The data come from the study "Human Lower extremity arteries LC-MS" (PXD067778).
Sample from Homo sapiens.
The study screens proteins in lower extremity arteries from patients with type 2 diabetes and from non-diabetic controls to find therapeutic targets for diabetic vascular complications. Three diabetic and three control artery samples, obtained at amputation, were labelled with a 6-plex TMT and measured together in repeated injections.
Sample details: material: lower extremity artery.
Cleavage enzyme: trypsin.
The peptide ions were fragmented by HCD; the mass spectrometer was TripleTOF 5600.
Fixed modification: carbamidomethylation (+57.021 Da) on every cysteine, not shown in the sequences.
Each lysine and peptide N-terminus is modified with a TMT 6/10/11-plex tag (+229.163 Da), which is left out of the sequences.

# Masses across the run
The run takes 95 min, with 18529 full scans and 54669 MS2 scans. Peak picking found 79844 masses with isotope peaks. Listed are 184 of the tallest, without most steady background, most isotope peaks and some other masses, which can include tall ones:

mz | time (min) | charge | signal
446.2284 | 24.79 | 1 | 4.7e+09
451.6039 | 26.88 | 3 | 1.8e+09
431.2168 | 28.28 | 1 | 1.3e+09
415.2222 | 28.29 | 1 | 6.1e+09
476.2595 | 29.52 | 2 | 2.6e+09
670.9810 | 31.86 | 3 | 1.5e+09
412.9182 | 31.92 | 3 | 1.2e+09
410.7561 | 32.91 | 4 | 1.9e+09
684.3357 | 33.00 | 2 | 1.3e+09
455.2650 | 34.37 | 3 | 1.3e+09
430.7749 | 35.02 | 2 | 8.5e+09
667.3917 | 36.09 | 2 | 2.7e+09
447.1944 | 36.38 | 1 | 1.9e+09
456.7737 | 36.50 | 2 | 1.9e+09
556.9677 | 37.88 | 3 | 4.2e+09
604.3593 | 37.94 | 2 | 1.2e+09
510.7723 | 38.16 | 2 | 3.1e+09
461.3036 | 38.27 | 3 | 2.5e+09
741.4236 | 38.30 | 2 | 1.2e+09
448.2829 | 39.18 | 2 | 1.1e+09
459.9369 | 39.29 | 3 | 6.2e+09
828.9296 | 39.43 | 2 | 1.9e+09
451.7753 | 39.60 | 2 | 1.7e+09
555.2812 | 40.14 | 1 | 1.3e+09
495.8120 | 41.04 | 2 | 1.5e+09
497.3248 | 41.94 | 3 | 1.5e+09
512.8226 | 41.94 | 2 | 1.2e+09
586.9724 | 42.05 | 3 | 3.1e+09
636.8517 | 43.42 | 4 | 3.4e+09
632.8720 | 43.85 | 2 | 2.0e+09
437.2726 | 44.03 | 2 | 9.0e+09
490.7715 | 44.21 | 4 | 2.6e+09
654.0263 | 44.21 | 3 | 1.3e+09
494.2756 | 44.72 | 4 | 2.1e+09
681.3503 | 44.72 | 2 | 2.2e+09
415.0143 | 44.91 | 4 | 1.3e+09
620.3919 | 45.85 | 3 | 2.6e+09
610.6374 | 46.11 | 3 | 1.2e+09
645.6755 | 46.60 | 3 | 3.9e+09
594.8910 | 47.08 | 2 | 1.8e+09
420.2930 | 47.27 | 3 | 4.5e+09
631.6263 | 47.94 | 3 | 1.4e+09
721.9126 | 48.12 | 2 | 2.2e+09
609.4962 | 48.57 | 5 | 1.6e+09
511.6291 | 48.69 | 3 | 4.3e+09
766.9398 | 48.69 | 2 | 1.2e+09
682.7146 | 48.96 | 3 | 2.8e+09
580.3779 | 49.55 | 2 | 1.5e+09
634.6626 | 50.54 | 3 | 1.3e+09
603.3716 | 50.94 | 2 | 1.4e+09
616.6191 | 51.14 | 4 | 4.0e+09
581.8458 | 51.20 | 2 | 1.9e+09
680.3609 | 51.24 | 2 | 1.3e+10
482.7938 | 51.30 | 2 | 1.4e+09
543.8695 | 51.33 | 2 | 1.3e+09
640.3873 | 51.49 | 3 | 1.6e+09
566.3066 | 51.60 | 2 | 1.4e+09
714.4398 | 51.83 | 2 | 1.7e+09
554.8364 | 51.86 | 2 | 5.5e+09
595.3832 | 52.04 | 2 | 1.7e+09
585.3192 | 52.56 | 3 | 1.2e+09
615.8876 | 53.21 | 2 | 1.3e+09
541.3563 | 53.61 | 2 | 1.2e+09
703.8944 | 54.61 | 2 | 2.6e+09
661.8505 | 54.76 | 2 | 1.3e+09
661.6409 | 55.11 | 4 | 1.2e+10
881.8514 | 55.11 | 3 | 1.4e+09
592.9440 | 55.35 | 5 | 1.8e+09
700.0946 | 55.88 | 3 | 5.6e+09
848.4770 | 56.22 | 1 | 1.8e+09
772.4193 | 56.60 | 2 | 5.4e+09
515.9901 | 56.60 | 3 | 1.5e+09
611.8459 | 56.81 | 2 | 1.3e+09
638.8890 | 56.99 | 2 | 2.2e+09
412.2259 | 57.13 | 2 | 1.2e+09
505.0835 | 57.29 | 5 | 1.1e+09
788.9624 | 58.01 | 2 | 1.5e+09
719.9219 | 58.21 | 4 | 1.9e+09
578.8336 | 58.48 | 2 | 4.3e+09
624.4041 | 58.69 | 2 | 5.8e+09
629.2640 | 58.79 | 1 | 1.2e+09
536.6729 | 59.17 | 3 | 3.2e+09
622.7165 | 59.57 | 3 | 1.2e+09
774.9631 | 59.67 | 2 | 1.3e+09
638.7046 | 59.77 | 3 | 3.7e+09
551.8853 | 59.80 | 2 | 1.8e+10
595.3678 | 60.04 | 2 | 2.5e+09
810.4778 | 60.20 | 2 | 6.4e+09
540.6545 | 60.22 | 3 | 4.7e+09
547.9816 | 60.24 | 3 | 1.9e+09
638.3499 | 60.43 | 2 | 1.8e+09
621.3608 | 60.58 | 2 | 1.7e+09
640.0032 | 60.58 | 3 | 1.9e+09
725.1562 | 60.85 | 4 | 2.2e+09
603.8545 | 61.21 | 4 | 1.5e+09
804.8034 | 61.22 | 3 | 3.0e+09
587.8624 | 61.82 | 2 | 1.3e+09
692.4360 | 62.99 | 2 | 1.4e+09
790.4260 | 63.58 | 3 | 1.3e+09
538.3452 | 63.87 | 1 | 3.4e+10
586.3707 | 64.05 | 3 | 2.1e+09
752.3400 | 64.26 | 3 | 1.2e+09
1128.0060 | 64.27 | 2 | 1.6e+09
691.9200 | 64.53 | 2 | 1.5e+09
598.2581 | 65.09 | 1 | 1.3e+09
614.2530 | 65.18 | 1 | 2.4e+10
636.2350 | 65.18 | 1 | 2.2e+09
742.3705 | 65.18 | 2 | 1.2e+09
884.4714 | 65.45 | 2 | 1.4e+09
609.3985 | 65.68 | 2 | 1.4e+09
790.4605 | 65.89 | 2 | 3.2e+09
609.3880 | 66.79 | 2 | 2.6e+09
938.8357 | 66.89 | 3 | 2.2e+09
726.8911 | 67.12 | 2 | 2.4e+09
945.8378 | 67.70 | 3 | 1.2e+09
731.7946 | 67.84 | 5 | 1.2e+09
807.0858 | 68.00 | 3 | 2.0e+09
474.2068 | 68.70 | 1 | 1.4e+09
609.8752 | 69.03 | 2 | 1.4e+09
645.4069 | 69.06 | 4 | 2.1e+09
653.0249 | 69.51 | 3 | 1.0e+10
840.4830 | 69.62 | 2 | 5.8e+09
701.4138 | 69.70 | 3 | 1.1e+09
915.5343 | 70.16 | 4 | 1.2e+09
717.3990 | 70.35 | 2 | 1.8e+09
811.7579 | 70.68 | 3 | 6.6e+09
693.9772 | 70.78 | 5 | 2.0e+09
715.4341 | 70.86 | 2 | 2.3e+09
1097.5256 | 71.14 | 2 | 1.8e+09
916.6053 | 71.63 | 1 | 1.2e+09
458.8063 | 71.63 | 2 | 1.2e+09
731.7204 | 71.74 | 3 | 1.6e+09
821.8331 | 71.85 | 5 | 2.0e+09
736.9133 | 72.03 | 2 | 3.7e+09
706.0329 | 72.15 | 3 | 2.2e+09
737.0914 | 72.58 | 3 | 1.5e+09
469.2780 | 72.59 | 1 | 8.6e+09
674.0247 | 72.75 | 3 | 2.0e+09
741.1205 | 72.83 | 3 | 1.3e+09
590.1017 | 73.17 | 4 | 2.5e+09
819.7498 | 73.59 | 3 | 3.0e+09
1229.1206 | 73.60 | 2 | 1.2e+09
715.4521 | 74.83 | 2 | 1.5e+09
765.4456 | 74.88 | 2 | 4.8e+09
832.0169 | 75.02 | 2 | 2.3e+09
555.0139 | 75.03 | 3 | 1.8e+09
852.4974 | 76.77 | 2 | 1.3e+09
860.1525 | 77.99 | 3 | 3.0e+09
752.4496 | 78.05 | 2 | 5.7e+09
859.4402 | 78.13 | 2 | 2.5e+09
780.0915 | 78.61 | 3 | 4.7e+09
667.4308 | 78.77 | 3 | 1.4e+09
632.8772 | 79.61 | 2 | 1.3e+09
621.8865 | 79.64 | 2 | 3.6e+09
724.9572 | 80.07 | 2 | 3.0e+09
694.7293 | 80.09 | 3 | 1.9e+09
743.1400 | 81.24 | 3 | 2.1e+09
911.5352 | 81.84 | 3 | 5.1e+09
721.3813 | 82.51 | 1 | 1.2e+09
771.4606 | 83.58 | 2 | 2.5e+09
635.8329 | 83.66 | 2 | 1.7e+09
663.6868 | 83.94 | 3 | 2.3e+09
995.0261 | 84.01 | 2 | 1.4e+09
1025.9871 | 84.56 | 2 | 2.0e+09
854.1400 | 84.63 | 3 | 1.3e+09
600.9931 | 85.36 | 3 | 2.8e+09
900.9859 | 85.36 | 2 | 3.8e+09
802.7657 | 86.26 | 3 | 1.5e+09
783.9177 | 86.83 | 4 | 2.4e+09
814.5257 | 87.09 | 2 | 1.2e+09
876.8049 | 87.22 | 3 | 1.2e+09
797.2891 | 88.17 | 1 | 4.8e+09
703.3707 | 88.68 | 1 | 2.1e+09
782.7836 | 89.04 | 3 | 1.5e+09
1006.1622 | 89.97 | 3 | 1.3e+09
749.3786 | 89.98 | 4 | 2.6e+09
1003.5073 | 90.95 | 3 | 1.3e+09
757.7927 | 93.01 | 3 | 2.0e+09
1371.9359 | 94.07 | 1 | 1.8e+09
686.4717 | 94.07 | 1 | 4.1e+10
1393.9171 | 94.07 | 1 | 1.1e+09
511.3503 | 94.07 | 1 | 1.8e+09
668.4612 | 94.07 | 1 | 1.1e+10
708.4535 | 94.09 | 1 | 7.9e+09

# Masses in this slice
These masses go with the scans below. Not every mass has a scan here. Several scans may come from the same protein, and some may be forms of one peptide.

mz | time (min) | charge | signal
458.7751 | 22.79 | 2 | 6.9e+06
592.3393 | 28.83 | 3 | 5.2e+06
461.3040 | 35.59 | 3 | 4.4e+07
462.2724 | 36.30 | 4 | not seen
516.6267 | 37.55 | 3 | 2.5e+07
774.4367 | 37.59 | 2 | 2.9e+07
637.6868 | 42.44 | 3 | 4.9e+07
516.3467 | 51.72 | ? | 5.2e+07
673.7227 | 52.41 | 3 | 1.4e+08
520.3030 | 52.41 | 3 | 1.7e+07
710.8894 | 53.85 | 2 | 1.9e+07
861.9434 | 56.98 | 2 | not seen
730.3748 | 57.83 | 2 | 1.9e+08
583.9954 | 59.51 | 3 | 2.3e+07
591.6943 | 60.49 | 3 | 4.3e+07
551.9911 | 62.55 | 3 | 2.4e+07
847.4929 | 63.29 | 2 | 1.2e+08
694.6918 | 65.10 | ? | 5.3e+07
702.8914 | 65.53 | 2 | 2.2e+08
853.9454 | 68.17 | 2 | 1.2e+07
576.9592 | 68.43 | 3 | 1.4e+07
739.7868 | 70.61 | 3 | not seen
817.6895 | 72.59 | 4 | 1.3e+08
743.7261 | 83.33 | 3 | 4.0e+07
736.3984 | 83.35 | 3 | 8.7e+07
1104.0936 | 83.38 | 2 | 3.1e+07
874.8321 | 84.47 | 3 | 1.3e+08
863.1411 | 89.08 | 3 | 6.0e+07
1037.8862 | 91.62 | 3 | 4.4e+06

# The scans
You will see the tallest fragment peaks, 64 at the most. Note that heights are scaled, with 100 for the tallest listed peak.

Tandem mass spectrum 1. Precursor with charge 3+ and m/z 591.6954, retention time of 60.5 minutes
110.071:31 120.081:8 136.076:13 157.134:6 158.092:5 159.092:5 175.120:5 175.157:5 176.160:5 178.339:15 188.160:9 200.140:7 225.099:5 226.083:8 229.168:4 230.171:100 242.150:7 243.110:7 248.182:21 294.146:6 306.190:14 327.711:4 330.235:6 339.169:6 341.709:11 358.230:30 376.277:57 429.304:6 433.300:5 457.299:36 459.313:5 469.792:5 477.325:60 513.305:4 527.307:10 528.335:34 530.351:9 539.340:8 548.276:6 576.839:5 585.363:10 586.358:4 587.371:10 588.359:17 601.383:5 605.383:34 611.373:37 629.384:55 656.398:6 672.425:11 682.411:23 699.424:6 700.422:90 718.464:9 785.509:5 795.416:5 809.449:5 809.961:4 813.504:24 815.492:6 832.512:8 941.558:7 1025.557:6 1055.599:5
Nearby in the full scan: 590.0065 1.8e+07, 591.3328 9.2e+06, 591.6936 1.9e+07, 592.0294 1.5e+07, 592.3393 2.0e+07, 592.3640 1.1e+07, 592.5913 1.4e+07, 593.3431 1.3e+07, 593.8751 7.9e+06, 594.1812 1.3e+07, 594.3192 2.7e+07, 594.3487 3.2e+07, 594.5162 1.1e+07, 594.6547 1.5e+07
Shortlist:
1. QVATALQNLQTK (99%)
Source protein: Vinculin (VCL, P18206)
Peak annotations:
230.171 whole tag
242.150 int(LQ)
243.110 int(QN)
330.235 a(1)
358.230 b(1)
376.277 y(1)
429.304 a(2)
457.299 b(2)
459.313 y(2)-H2O
477.325 y(2)
528.335 b(3)
587.371 y(3)-H2O
588.359 y(3)-NH3
605.383 y(3)
611.373 b(4)-H2O
629.384 b(4)
672.425 a(5)
682.411 b(5)-H2O
699.424 y(11)-H2O^2+
700.422 b(5)
718.464 y(4)
785.509 a(6)
813.504 b(6)
815.492 y(5)-NH3
832.512 y(5)
941.558 b(7)
1055.599 b(8)

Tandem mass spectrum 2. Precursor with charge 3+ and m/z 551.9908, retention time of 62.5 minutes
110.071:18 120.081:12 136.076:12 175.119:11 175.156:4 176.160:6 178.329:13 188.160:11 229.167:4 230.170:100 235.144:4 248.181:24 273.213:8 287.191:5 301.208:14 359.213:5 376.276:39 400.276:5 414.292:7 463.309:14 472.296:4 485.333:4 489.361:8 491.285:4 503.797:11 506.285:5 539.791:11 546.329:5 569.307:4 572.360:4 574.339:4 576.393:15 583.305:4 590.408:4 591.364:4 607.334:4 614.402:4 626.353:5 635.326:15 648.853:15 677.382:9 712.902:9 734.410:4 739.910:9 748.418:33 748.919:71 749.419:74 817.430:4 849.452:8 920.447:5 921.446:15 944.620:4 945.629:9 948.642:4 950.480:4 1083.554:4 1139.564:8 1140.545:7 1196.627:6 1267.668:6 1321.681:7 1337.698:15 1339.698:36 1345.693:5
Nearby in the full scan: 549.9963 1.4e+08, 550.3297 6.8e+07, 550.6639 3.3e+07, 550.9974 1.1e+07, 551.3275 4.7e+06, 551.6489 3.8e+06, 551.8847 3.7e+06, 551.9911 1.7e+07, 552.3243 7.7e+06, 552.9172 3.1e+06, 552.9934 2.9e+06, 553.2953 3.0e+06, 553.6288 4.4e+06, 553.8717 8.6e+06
Shortlist:
1. ALASQLQDSLK and a sodium ion in place of a proton (+21.982 Da), position not fixed by the fragments (40%)
2. something unlisted (60%)
Source protein: Vinculin (VCL, P18206), if the peptide is right
Peak annotations:
230.170 whole tag
273.213 a(1)
301.208 b(1)
376.276 y(1)
414.292 b(2)
485.333 b(3)
489.361 y(2)
572.360 b(4)
576.393 y(3)
677.382 y(10)^2+

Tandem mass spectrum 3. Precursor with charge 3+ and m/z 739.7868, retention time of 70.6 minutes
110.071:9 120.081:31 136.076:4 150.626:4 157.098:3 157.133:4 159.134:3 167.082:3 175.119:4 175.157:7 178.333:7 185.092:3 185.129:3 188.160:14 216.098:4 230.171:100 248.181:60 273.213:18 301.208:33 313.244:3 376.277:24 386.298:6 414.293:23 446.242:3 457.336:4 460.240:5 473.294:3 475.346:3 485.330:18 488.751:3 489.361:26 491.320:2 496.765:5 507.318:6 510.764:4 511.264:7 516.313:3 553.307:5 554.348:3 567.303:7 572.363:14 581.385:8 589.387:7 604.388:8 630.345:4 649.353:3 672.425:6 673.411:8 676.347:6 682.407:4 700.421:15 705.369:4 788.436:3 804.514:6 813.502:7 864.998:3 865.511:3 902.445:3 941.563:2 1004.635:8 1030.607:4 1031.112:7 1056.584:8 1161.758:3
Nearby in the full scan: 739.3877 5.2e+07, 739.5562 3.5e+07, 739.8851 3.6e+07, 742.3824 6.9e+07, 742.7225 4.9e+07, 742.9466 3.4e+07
Shortlist:
1. ALASQLQDSLKDLK (99%)
Source protein: Vinculin (VCL, P18206)
Peak annotations:
230.171 whole tag
273.213 a(1)
301.208 b(1)
376.277 y(1)
386.298 a(2)
414.293 b(2)
457.336 a(3)
485.330 b(3)
489.361 y(2)
554.348 b(4)-H2O
572.363 b(4)
581.385 y(6)^2+
604.388 y(3)
672.425 a(5)
673.411 int(DSLK)
682.407 b(5)-H2O
700.421 b(5)
813.502 b(6)
864.998 b(12)^2+
941.563 b(7)
1056.584 b(8)
1161.758 y(6)

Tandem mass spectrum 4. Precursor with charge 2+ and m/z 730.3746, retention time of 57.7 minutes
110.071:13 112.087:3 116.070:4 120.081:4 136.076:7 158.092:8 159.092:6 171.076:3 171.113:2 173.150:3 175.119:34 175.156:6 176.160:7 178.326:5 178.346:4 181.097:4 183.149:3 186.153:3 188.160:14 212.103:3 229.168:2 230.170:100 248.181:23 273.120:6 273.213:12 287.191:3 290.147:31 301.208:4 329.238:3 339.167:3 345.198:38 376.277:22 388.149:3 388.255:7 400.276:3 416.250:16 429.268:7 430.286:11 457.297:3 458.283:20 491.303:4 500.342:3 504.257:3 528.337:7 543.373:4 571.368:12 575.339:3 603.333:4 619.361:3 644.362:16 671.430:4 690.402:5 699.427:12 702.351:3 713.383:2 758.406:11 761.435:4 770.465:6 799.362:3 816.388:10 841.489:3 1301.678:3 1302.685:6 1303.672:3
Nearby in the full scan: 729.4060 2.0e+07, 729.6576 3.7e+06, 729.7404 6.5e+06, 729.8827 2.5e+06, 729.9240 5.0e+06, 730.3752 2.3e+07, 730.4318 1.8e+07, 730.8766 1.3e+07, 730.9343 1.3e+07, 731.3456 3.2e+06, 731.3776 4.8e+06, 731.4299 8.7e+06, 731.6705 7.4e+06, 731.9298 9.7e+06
Shortlist:
1. WIDNPTVDDR (99%)
Source protein: Vinculin (VCL, P18206)
Peak annotations:
112.087 immonium R-NH3
158.092 y(1)-NH3
159.092 immonium W
175.119 y(1)
230.170 whole tag
273.120 y(2)-NH3
290.147 y(2)
388.149 y(3)-NH3
388.255 a(1)
416.250 b(1)
644.362 b(3)
702.351 y(6)
758.406 b(4)
799.362 y(7)-NH3
816.388 y(7)
Likely co-fragmented peptide: DLLQAAQDK, charge 2, m/z 730.43; its peaks: y(1) 376.277, b(2) 458.283, y(2) 491.303, b(3) 571.368, y(3) 619.361, y(4) 690.402, b(4) 699.427, y(5) 761.435, b(5) 770.465

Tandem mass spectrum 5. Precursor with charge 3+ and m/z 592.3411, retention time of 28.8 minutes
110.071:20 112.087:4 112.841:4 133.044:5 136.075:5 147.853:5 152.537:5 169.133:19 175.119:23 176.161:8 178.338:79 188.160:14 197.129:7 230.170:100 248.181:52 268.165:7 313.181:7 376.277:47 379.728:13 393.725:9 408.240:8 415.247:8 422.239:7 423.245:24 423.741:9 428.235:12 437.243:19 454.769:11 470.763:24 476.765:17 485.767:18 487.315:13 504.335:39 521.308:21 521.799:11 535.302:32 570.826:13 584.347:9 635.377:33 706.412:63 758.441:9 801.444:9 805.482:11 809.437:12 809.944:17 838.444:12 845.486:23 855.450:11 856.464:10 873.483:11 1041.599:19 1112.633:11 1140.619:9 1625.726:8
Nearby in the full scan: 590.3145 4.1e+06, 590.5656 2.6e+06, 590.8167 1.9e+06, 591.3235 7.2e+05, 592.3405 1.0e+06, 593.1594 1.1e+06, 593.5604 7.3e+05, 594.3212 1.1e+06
Shortlist:
1. ARGQGSSPVAMQK (99%)
Source protein: Vinculin (VCL, P18206)
Peak annotations:
112.087 immonium R-NH3
230.170 whole tag
268.165 int(PVA)
313.181 b(4)-NH3^2+
376.277 y(1)
393.725 b(6)^2+
428.235 b(7)-H2O^2+
437.243 b(7)^2+
476.765 b(8)-H2O^2+
485.767 b(8)^2+
487.315 y(2)-NH3
504.335 y(2)
535.302 b(9)^2+
570.826 b(10)^2+
635.377 y(3)
706.412 y(4)
805.482 y(5)
845.486 a(7)
873.483 b(7)

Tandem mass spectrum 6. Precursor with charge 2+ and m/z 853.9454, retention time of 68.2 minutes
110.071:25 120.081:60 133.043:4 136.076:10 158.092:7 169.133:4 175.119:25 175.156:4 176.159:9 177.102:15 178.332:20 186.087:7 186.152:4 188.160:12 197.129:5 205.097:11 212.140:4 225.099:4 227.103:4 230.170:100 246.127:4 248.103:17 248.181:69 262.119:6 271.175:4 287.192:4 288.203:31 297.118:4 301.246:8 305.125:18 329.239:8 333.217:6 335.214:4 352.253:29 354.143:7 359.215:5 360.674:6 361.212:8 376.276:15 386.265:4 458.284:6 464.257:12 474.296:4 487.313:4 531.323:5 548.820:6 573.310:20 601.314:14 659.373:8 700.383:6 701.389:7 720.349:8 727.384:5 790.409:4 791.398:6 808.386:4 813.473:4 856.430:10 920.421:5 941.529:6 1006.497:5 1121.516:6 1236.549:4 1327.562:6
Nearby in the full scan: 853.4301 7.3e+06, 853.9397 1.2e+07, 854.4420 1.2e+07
Shortlist:
1. MLGQMTDQVADLR (99%)
Source protein: Vinculin (VCL, P18206)
Peak annotations:
158.092 y(1)-NH3
175.119 y(1)
230.170 whole tag
271.175 y(2)-NH3
288.203 y(2)
333.217 a(1)
361.212 b(1)
474.296 b(2)
531.323 b(3)
659.373 b(4)
701.389 y(6)
790.409 b(5)
1006.497 b(7)

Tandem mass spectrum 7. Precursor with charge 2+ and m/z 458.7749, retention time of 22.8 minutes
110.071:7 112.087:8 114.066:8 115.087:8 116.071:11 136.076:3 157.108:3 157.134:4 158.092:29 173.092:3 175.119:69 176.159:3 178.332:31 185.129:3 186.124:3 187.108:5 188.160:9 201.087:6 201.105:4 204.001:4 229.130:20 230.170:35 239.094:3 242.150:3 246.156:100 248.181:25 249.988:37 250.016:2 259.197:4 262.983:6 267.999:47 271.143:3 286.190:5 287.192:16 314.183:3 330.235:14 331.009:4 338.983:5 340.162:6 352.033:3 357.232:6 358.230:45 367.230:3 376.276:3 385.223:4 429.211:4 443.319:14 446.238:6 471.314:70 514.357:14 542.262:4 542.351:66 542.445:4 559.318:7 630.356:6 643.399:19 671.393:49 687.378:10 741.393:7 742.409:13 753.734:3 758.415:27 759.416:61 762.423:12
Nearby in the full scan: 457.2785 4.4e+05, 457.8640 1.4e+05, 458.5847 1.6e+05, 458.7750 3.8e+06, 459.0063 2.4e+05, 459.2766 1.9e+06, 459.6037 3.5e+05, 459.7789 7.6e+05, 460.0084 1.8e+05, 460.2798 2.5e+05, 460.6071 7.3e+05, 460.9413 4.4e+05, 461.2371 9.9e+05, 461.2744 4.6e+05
Shortlist:
1. GALAEAR (99%)
Source protein: Vinculin (VCL, P18206)
Peak annotations:
112.087 immonium R-NH3
157.108 y(1)-H2O
157.134 int(AL-CO)
158.092 y(1)-NH3
173.092 int(AE-CO)
175.119 y(1)
185.129 int(AL)
201.087 int(AE)
229.130 y(2)-NH3
230.170 whole tag
246.156 y(2)
259.197 a(1)
287.192 b(1)
330.235 a(2)
358.230 b(2)
429.211 y(4)-NH3
443.319 a(3)
446.238 y(4)
471.314 b(3)
514.357 a(4)
542.351 b(4)
559.318 y(5)
630.356 y(6)
643.399 a(5)
671.393 b(5)

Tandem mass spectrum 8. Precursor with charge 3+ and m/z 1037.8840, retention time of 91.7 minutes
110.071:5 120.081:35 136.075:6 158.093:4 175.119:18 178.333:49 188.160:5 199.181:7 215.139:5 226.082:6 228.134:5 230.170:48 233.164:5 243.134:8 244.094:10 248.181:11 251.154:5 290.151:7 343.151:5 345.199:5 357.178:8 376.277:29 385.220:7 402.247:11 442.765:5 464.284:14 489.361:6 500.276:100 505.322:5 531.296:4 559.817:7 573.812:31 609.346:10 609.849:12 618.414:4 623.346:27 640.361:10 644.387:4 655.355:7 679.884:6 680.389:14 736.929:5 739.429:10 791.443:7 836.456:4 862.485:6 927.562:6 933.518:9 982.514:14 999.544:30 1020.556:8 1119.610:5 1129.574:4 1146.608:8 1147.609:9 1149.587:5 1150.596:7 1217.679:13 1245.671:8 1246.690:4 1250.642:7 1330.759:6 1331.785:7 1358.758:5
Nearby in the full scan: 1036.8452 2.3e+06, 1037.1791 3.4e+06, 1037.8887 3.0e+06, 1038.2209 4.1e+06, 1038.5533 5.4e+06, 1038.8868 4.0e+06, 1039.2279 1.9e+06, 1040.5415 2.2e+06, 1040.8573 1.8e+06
Shortlist:
1. DRVGVQDFVLLENFTSEAAFIENLR (99%)
Source protein: Unconventional myosin-Ic (MYO1C, O00159)
Peak annotations:
120.081 immonium F
158.093 y(1)-NH3
175.119 y(1)
215.139 int(LE-CO)
228.134 int(VQ)
230.170 whole tag
243.134 int(LE)
244.094 int(QD)
251.154 b(2)^2+
290.151 int(AAF)
345.199 b(1)
357.178 int(LEN)
385.220 y(3)-NH3
402.247 y(3)
442.765 b(6)^2+
500.276 b(7)^2+
531.296 y(4)
573.812 b(8)^2+
623.346 b(9)^2+
640.361 b(4)-NH3
679.884 b(10)^2+
739.429 b(5)-NH3
791.443 y(6)
862.485 y(7)
933.518 y(8)
982.514 b(7)-NH3
999.544 b(7)
1129.574 b(8)-NH3
1146.608 b(8)
1147.609 b(8) M+1
1149.587 y(10)
1150.596 y(10) M+1
1217.679 a(9)
1245.671 b(9)
1250.642 y(11)
1358.758 b(10)

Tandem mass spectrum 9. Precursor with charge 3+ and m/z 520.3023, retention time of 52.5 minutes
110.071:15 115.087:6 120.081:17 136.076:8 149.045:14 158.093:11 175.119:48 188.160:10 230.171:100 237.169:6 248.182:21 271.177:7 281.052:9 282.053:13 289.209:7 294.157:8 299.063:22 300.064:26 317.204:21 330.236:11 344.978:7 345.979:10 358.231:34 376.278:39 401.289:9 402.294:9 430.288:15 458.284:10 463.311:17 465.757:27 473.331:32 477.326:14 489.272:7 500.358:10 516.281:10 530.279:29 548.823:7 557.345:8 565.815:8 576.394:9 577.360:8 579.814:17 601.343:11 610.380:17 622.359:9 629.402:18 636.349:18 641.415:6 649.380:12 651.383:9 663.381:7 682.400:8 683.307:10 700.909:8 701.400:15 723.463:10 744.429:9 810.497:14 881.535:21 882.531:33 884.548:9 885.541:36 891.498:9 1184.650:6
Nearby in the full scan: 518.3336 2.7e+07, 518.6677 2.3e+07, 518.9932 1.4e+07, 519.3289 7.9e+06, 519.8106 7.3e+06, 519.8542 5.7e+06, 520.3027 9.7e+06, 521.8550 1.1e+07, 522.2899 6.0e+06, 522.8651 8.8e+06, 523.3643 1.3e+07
Shortlist:
1. QPGRFDEVLIR (99%)
Source protein: Unconventional myosin-Ic (MYO1C, O00159)
Peak annotations:
120.081 immonium F
158.093 y(1)-NH3
175.119 y(1)
230.171 whole tag
271.177 y(2)-NH3
330.236 a(1)
358.231 b(1)
401.289 y(3)
465.757 b(6)^2+
500.358 y(4)
530.279 b(7)^2+
579.814 b(8)^2+
601.343 y(10)^2+
629.402 y(5)
636.349 b(9)^2+
651.383 b(4)-NH3
744.429 y(6)
891.498 y(7)
1184.650 y(10)-NH3

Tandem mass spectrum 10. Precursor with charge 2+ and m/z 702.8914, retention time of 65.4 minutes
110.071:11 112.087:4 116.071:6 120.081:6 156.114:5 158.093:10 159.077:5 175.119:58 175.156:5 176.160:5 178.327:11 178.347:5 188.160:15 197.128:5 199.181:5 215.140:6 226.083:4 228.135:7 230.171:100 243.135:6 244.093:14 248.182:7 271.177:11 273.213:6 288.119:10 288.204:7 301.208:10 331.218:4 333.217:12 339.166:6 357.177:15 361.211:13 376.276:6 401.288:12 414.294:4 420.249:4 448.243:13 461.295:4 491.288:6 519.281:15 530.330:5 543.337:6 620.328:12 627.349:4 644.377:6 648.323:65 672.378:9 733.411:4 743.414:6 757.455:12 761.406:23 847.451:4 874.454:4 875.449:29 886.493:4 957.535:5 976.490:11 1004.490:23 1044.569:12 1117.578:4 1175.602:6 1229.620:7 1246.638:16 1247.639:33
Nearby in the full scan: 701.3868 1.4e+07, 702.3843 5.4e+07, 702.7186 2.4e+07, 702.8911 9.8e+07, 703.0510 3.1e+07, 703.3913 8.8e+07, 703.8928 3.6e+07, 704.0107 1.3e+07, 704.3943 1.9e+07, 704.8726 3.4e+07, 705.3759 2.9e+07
Shortlist:
1. MSAEINEIIR (99%)
Source protein: Vinculin (VCL, P18206)
Peak annotations:
112.087 immonium R-NH3
158.093 y(1)-NH3
159.077 int(SA)
175.119 y(1)
215.140 int(EI-CO)
226.083 int(NE-H2O)
228.135 int(IN)
230.171 whole tag
243.135 int(EI)
244.093 int(NE)
271.177 y(2)-NH3
288.119 int(SAE)
288.204 y(2)
333.217 a(1)
339.166 int(EIN-H2O)
357.177 int(EIN)
361.211 b(1)
401.288 y(3)
420.249 a(2)
448.243 b(2)
491.288 a(3)
519.281 b(3)
530.330 y(4)
620.328 a(4)
627.349 y(5)-NH3
644.377 y(5)
648.323 b(4)
733.411 a(5)
757.455 y(6)
761.406 b(5)
847.451 a(6)
875.449 b(6)
886.493 y(7)
957.535 y(8)
1004.490 b(7)
1044.569 y(9)
1117.578 b(8)

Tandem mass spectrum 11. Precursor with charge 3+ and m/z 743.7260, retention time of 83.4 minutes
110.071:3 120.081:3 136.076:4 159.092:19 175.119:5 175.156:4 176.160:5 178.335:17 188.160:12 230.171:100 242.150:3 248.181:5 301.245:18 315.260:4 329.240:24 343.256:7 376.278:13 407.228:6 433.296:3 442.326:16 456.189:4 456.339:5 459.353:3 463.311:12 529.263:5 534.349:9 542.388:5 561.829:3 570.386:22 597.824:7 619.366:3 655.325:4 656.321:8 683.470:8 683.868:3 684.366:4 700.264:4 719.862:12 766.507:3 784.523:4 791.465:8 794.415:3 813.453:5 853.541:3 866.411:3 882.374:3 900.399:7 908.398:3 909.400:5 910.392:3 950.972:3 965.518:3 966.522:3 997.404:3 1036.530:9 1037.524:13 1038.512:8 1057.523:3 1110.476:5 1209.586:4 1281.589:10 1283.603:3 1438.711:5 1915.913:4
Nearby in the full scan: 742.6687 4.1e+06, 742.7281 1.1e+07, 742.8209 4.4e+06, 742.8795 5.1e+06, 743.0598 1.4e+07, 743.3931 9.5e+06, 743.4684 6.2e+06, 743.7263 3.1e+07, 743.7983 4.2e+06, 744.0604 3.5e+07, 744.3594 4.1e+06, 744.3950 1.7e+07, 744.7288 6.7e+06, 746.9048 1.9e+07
Shortlist: unassigned

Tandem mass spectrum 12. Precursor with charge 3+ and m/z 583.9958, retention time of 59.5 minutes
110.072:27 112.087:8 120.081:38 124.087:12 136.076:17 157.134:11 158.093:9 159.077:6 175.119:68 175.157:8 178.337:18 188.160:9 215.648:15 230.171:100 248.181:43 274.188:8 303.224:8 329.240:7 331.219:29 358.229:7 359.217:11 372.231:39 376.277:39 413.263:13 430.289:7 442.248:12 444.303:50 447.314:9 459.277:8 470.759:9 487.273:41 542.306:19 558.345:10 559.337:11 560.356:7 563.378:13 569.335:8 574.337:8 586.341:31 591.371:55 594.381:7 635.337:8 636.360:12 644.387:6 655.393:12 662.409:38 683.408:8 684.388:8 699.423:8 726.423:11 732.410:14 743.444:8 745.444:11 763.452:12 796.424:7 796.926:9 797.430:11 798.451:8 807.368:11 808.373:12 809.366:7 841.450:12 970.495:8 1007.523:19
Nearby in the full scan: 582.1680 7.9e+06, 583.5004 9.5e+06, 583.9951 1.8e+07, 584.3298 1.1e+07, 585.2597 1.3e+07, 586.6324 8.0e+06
Shortlist:
1. TLFATEDALEVRR (98%)
Source protein: Unconventional myosin-Ic (MYO1C, O00159)
Peak annotations:
112.087 immonium R-NH3
120.081 immonium F
158.093 y(1)-NH3
175.119 y(1)
215.648 y(3)^2+
230.171 whole tag
303.224 a(1)
331.219 b(1)
372.231 y(6)^2+
413.263 y(3)-NH3
430.289 y(3)
444.303 b(2)
542.306 y(4)-NH3
559.337 y(4)
563.378 a(3)
591.371 b(3)
655.393 y(5)-NH3
662.409 b(4)
726.423 y(6)-NH3
745.444 b(5)-H2O
763.452 b(5)
841.450 y(7)-NH3
970.495 y(8)-NH3
1007.523 b(7)

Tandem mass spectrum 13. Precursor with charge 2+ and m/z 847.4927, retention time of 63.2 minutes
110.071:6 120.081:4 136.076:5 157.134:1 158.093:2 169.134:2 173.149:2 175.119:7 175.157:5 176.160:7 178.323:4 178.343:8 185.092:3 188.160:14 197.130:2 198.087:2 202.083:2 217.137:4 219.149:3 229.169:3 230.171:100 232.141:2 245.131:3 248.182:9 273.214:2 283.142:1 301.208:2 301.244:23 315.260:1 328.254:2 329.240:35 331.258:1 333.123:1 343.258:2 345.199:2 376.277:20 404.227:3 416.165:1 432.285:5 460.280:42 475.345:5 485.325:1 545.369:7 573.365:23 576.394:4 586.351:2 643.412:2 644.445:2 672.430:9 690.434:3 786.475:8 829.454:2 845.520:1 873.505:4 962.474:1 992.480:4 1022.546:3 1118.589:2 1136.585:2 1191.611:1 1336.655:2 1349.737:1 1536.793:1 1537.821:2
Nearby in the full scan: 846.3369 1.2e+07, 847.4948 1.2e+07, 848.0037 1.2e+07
Shortlist:
1. VMLVNSMNTVK (99%)
Source protein: Vinculin (VCL, P18206)
Peak annotations:
202.083 int(NS)
217.137 int(ML-CO)
230.171 whole tag
245.131 int(ML)
301.244 a(1)
329.240 b(1)
333.123 int(NSM)
376.277 y(1)
432.285 a(2)
460.280 b(2)
475.345 y(2)
545.369 a(3)
573.365 b(3)
576.394 y(3)
672.430 b(4)
690.434 y(4)
786.475 b(5)
873.505 b(6)
1022.546 y(7)
1118.589 b(8)

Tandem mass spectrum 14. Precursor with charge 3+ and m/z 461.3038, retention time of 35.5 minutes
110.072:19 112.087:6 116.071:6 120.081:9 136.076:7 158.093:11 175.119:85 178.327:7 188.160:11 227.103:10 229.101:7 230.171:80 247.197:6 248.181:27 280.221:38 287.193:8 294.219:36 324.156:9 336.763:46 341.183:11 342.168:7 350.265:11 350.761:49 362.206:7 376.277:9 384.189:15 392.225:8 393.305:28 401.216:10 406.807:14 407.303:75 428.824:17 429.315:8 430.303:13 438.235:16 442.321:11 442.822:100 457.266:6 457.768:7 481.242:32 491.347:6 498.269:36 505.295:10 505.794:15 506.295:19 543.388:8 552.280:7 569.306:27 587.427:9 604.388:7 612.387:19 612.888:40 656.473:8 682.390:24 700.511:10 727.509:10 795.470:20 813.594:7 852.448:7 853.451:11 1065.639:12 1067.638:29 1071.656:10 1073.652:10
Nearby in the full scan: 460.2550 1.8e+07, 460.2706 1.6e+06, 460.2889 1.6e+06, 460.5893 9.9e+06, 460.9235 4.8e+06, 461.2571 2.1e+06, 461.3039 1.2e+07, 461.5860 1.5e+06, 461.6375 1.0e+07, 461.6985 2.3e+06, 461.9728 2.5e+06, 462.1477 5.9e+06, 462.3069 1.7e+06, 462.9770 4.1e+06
Shortlist: not identified

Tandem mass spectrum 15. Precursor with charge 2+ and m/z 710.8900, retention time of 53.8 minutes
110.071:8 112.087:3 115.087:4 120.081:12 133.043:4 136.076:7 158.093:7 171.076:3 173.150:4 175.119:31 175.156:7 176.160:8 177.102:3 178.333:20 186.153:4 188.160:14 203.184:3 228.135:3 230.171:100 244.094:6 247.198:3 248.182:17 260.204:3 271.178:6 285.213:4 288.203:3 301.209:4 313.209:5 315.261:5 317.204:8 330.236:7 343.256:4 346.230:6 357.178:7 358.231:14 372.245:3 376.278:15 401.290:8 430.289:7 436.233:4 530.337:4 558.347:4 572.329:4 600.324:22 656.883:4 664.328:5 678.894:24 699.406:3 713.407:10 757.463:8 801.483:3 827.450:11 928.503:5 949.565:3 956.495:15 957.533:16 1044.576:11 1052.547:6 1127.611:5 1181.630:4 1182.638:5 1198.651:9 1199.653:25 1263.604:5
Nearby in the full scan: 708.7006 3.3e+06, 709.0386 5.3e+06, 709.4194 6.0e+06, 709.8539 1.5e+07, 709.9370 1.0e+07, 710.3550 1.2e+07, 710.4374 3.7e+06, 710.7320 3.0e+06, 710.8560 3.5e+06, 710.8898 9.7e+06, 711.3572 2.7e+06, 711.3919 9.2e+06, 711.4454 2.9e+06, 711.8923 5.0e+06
Against scan 10, the neutral mass is about 16.00 Da heavier. The peaks in common include that scan's y(1), y(2), y(3), y(4), y(6), y(8) and y(9). Shifted by that mass: scan 10's b(4) to 664.328.
Shortlist:
1. M[Oxidation]SAEINEIIR (99%)
Source protein: Vinculin (VCL, P18206)
Peak annotations:
112.087 immonium R-NH3
158.093 y(1)-NH3
175.119 y(1)
230.171 whole tag
271.178 y(2)-NH3
288.203 y(2)
401.290 y(3)
530.337 y(4)
600.324 b(4)-CH4SO
664.328 b(4)
678.894 precursor-CH4SO^2+
713.407 b(5)-CH4SO
757.463 y(6)
827.450 b(6)-CH4SO
956.495 b(7)-CH4SO
957.533 y(8)
1044.576 y(9)

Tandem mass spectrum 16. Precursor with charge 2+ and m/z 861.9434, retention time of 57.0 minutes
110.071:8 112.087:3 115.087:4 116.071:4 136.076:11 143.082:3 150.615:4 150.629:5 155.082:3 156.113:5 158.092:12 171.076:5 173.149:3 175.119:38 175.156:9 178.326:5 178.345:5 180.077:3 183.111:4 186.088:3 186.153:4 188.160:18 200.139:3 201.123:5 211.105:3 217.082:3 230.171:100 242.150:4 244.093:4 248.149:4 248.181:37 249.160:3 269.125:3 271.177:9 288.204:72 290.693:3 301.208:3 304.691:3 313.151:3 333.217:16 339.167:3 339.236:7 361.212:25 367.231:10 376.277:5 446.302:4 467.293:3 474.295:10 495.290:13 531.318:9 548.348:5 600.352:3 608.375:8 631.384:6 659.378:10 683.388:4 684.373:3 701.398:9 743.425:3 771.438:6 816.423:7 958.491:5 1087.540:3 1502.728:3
Against scan 6, this peptide measures about 16.00 Da heavier. Shared peaks include that scan's b(1), b(2), b(3), b(4), y(1), y(2) and y(6).
Shortlist:
1. MLGQM[Oxidation]TDQVADLR (99%)
Source protein: Vinculin (VCL, P18206)
Peak annotations:
112.087 immonium R-NH3
158.092 y(1)-NH3
175.119 y(1)
230.171 whole tag
271.177 y(2)-NH3
288.204 y(2)
333.217 a(1)
361.212 b(1)
446.302 a(2)
474.295 b(2)
531.318 b(3)
631.384 a(4)
659.378 b(4)
683.388 y(6)-H2O
684.373 y(6)-NH3
701.398 y(6)
816.423 y(7)
958.491 b(7)-CH4SO

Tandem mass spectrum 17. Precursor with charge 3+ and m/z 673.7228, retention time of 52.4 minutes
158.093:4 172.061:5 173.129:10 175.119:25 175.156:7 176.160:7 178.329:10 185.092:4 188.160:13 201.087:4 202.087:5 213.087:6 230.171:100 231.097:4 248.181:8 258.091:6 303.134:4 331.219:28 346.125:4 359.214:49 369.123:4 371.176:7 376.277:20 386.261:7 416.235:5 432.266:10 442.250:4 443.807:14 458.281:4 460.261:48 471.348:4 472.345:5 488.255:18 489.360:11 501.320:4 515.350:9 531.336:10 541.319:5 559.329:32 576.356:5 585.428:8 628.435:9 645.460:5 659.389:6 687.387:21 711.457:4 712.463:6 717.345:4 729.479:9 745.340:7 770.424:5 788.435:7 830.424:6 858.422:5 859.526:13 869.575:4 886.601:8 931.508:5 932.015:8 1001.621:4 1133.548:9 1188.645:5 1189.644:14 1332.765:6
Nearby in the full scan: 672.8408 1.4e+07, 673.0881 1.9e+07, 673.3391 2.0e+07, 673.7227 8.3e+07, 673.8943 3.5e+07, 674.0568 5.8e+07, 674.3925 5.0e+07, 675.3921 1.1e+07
Shortlist:
1. ETVQTTEDQILKR (99%)
Source protein: Vinculin (VCL, P18206)
Peak annotations:
158.093 y(1)-NH3
175.119 y(1)
213.087 int(TE-H2O)
230.171 whole tag
231.097 int(TE)
331.219 a(1)
346.125 int(TED)
359.214 b(1)
432.266 a(2)
442.250 b(2)-H2O
443.807 y(5)^2+
460.261 b(2)
471.348 int(LK)
501.320 y(6)^2+
515.350 y(2)-NH3
531.336 a(3)
541.319 b(3)-H2O
559.329 b(3)
628.435 y(3)-NH3
645.460 y(3)
659.389 a(4)
687.387 b(4)
770.424 b(5)-H2O
788.435 b(5)
869.575 y(5)-NH3
886.601 y(5)
1001.621 y(6)
1133.548 b(8)
1332.765 y(9)

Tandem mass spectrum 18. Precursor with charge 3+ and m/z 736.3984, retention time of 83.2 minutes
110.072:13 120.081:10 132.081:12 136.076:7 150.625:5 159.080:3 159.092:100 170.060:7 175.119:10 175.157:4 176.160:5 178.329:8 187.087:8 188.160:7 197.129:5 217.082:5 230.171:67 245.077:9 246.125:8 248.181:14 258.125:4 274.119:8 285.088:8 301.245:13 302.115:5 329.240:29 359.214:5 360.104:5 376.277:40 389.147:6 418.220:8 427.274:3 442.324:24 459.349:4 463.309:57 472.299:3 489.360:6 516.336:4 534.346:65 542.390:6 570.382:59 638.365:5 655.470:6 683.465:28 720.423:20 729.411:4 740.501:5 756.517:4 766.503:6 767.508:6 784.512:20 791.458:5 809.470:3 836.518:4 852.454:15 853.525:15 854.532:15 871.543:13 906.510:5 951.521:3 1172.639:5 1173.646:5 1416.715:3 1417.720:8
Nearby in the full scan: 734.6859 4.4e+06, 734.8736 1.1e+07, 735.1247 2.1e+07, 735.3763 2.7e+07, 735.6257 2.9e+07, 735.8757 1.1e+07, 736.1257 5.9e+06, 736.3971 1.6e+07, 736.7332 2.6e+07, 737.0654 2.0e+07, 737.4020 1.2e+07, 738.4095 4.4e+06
Shortlist:
1. VLQLTSWDEDAWASK (99%)
Source protein: Vinculin (VCL, P18206)
Peak annotations:
159.092 immonium W
217.082 int(DE-CO)
230.171 whole tag
245.077 int(DE)
246.125 int(SW-CO)
258.125 int(AW)
274.119 int(SW)
301.245 a(1)
302.115 int(WD)
329.240 b(1)
360.104 int(DED)
376.277 y(1)
389.147 int(SWD)
442.324 b(2)
463.309 y(2)
516.336 y(3)-H2O
534.346 y(3)
542.390 a(3)
570.382 b(3)
655.470 a(4)
683.465 b(4)
720.423 y(4)
756.517 a(5)
766.503 b(5)-H2O
784.512 b(5)
791.458 y(5)
853.525 b(6)-H2O
854.532 b(6)-H2O M+1
871.543 b(6)
1172.639 b(8)
1173.646 b(8) M+1
1416.715 b(10)

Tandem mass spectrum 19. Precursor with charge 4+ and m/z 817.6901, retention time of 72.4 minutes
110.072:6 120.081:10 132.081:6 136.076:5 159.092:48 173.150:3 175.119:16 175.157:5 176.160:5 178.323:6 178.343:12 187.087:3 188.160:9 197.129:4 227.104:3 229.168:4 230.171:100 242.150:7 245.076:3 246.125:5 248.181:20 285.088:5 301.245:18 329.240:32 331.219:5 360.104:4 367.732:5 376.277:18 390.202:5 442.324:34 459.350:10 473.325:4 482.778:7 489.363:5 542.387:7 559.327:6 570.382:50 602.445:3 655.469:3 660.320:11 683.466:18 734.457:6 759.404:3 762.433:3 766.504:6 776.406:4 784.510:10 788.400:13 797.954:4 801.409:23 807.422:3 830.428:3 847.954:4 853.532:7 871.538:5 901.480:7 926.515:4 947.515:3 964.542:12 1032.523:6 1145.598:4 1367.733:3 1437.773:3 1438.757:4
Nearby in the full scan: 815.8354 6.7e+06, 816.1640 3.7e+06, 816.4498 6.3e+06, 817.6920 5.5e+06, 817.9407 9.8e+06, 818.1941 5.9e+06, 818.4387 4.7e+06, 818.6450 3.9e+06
Compared with scan 18, the neutral mass is about 1060.56 Da heavier. Recurring here: that scan's b(1), b(2), b(3), b(4), b(5) and b(6).
Shortlist:
1. VLQLTSWDEDAWASKDTEAMKR (99%)
Source protein: Vinculin (VCL, P18206)
Peak annotations:
159.092 immonium W
175.119 y(1)
230.171 whole tag
242.150 int(LQ)
245.076 int(DE)
301.245 a(1)
329.240 b(1)
360.104 int(DED)
367.732 y(4)^2+
442.324 b(2)
482.778 y(6)^2+
542.387 a(3)
570.382 b(3)
655.469 a(4)
683.466 b(4)
734.457 y(4)
762.433 y(9)^2+
766.504 b(5)-H2O
784.510 b(5)
797.954 y(10)^2+
853.532 b(6)-H2O
871.538 b(6)
926.515 y(12)^2+
947.515 y(6)-NH3
964.542 y(6)

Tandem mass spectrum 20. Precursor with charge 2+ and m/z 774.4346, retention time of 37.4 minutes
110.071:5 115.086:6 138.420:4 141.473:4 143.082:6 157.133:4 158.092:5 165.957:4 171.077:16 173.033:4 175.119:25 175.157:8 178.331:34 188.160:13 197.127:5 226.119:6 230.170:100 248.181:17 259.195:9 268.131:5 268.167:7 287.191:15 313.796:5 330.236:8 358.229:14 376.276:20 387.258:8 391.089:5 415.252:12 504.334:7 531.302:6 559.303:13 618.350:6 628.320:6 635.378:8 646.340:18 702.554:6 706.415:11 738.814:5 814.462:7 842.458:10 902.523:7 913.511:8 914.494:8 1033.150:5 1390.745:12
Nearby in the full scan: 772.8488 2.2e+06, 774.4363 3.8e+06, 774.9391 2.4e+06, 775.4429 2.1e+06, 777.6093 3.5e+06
Compared with scan 5, this peptide measures about 227.15 Da lighter. Shared peaks include that scan's y(1), y(2), y(3) and y(4). Shifted by that mass: scan 5's b(7) to 646.340 (b(5) here).
Shortlist:
1. GQGSSPVAMQK (99%)
Source protein: Vinculin (VCL, P18206)
Peak annotations:
230.170 whole tag
259.195 a(1)
268.167 int(PVA)
287.191 b(1)
376.276 y(1)
387.258 a(2)
415.252 b(2)
504.334 y(2)
559.303 b(4)
618.350 y(3)-NH3
628.320 b(5)-H2O
635.378 y(3)
646.340 b(5)
706.415 y(4)
814.462 a(7)
842.458 b(7)
902.523 y(6)
913.511 b(8)

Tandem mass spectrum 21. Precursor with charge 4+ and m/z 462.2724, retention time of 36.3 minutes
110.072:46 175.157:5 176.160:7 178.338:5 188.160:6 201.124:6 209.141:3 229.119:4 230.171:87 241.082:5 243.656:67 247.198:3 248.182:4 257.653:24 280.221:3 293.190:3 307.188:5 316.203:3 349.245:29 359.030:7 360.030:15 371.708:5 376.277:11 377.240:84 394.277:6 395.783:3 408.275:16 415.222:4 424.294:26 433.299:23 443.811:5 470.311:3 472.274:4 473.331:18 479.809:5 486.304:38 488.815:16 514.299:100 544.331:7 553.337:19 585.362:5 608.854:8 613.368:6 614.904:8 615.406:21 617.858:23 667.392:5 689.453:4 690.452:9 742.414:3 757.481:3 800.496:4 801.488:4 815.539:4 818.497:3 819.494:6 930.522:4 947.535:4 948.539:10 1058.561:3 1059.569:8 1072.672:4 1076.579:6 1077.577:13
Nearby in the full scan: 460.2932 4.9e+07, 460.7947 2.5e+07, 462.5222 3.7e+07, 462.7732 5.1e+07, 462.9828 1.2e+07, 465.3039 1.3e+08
Shortlist: unknown

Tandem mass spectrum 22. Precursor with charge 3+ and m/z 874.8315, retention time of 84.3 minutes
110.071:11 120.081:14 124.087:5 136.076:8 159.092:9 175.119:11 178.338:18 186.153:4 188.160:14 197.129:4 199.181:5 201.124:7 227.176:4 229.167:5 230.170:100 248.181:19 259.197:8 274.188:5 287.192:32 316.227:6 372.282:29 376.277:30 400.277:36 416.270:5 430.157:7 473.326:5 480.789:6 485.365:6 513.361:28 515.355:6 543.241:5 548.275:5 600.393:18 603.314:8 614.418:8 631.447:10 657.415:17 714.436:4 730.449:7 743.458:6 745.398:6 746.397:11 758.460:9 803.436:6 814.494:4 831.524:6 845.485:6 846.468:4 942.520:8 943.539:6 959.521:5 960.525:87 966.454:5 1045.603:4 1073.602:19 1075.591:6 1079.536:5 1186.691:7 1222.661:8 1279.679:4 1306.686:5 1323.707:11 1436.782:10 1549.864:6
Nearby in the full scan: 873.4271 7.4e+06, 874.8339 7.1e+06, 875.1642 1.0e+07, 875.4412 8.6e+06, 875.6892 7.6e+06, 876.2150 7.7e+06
Shortlist:
1. GILSGTSDLLLTFDEAEVRK (99%)
Source protein: Vinculin (VCL, P18206)
Peak annotations:
120.081 immonium F
199.181 int(IL-CO)
201.124 int(LS)
227.176 int(IL)
230.170 whole tag
259.197 a(1)
287.192 b(1)
316.227 y(3)^2+
372.282 a(2)
376.277 y(1)
400.277 b(2)
416.270 y(5)^2+
480.789 y(6)^2+
485.365 a(3)
513.361 b(3)
515.355 y(2)-NH3
600.393 b(4)
603.314 y(8)-NH3^2+
614.418 y(3)-NH3
631.447 y(3)
657.415 b(5)
743.458 y(4)-NH3
758.460 b(6)
814.494 y(5)-NH3
831.524 y(5)
845.485 b(7)
942.520 b(8)-H2O
943.539 y(6)-NH3
960.525 b(8)
1073.602 b(9)
1075.591 y(7)
1186.691 b(10)
1222.661 y(8)
1306.686 y(9)-NH3
1323.707 y(9)
1436.782 y(10)
1549.864 y(11)

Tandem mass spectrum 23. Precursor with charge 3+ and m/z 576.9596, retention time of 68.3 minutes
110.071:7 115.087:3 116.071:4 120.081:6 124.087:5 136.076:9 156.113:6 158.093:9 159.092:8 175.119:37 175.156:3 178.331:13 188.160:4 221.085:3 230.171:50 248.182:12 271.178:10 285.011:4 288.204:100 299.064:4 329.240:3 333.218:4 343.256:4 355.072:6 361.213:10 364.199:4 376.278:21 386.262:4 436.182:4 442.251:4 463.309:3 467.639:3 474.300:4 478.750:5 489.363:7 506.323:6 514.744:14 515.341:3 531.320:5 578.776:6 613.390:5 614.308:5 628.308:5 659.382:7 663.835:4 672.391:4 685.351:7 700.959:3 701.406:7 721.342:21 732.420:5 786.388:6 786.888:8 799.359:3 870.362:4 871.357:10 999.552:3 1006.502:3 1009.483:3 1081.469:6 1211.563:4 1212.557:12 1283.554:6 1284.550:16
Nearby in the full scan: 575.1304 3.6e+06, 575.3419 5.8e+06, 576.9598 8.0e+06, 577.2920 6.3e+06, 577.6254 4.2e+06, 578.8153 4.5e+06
Relative to scan 6, this peptide measures about 21.98 Da heavier. Recurring here: scan 6's b(1), b(2), b(3), b(4), y(1), y(2) and y(6).
Shortlist:
1. MLGQMTDQVADLR plus a sodium ion in place of a proton (+21.982 Da), site not determined (90%)
Source protein: Vinculin (VCL, P18206)
Peak annotations:
158.093 y(1)-NH3
175.119 y(1)
230.171 whole tag
271.178 y(2)-NH3
288.204 y(2)
333.218 a(1)
361.213 b(1)
436.182 int(D[Cation:Na]QVA)
474.300 b(2)
531.320 b(3)
659.382 b(4)
701.406 y(6)

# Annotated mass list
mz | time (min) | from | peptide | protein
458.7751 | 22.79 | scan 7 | GALAEAR | VCL
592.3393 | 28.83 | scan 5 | ARGQGSSPVAMQK | VCL
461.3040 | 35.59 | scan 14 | not assigned | -
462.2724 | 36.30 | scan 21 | not assigned | -
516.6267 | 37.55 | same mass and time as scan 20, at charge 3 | GQGSSPVAMQK | VCL
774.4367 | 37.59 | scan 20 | GQGSSPVAMQK | VCL
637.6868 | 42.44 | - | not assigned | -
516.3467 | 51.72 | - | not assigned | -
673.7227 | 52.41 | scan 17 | ETVQTTEDQILKR | VCL
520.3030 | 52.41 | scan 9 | QPGRFDEVLIR | MYO1C
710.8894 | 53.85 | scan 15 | M[Oxidation]SAEINEIIR | VCL
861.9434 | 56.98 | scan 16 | MLGQM[Oxidation]TDQVADLR | VCL
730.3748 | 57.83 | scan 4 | WIDNPTVDDR | VCL
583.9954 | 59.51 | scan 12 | TLFATEDALEVRR | MYO1C
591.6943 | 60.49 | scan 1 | QVATALQNLQTK | VCL
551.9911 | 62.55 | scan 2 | ALASQLQDSLK + a sodium ion in place of a proton (+21.982 Da) (site open) (only a guess) | VCL, if the peptide is right
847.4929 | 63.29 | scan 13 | VMLVNSMNTVK | VCL
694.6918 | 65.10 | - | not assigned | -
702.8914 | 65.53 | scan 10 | MSAEINEIIR | VCL
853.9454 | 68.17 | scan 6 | MLGQMTDQVADLR | VCL
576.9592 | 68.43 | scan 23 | MLGQMTDQVADLR with a sodium ion in place of a proton (+21.982 Da); the site is not settled | VCL
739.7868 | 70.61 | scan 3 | ALASQLQDSLKDLK | VCL
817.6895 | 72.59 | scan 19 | VLQLTSWDEDAWASKDTEAMKR | VCL
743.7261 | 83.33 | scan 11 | not assigned | -
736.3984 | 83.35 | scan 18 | VLQLTSWDEDAWASK | VCL
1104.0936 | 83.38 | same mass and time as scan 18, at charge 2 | VLQLTSWDEDAWASK | VCL
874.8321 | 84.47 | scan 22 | GILSGTSDLLLTFDEAEVRK | VCL
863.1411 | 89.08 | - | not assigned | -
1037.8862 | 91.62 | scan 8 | DRVGVQDFVLLENFTSEAAFIENLR | MYO1C

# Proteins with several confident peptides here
- Scans 1, 3, 4, 5, 6, 7, 10, 13, 15, 16, 17, 18, 19, 20, 22 and 23: 13 peptides of Vinculin (VCL, P18206). These scans cover residues 60-72, 114-133, 189-199, 237-268, 327-352, 410-416, 465-476, 503-512 and 571-584 of its 1134 residues. Scan 2 may belong here too.
- Scans 8, 9 and 12: 3 peptides of Unconventional myosin-Ic (MYO1C, O00159). These scans cover residues 44-68, 633-643 and 722-734 of its 1063 residues.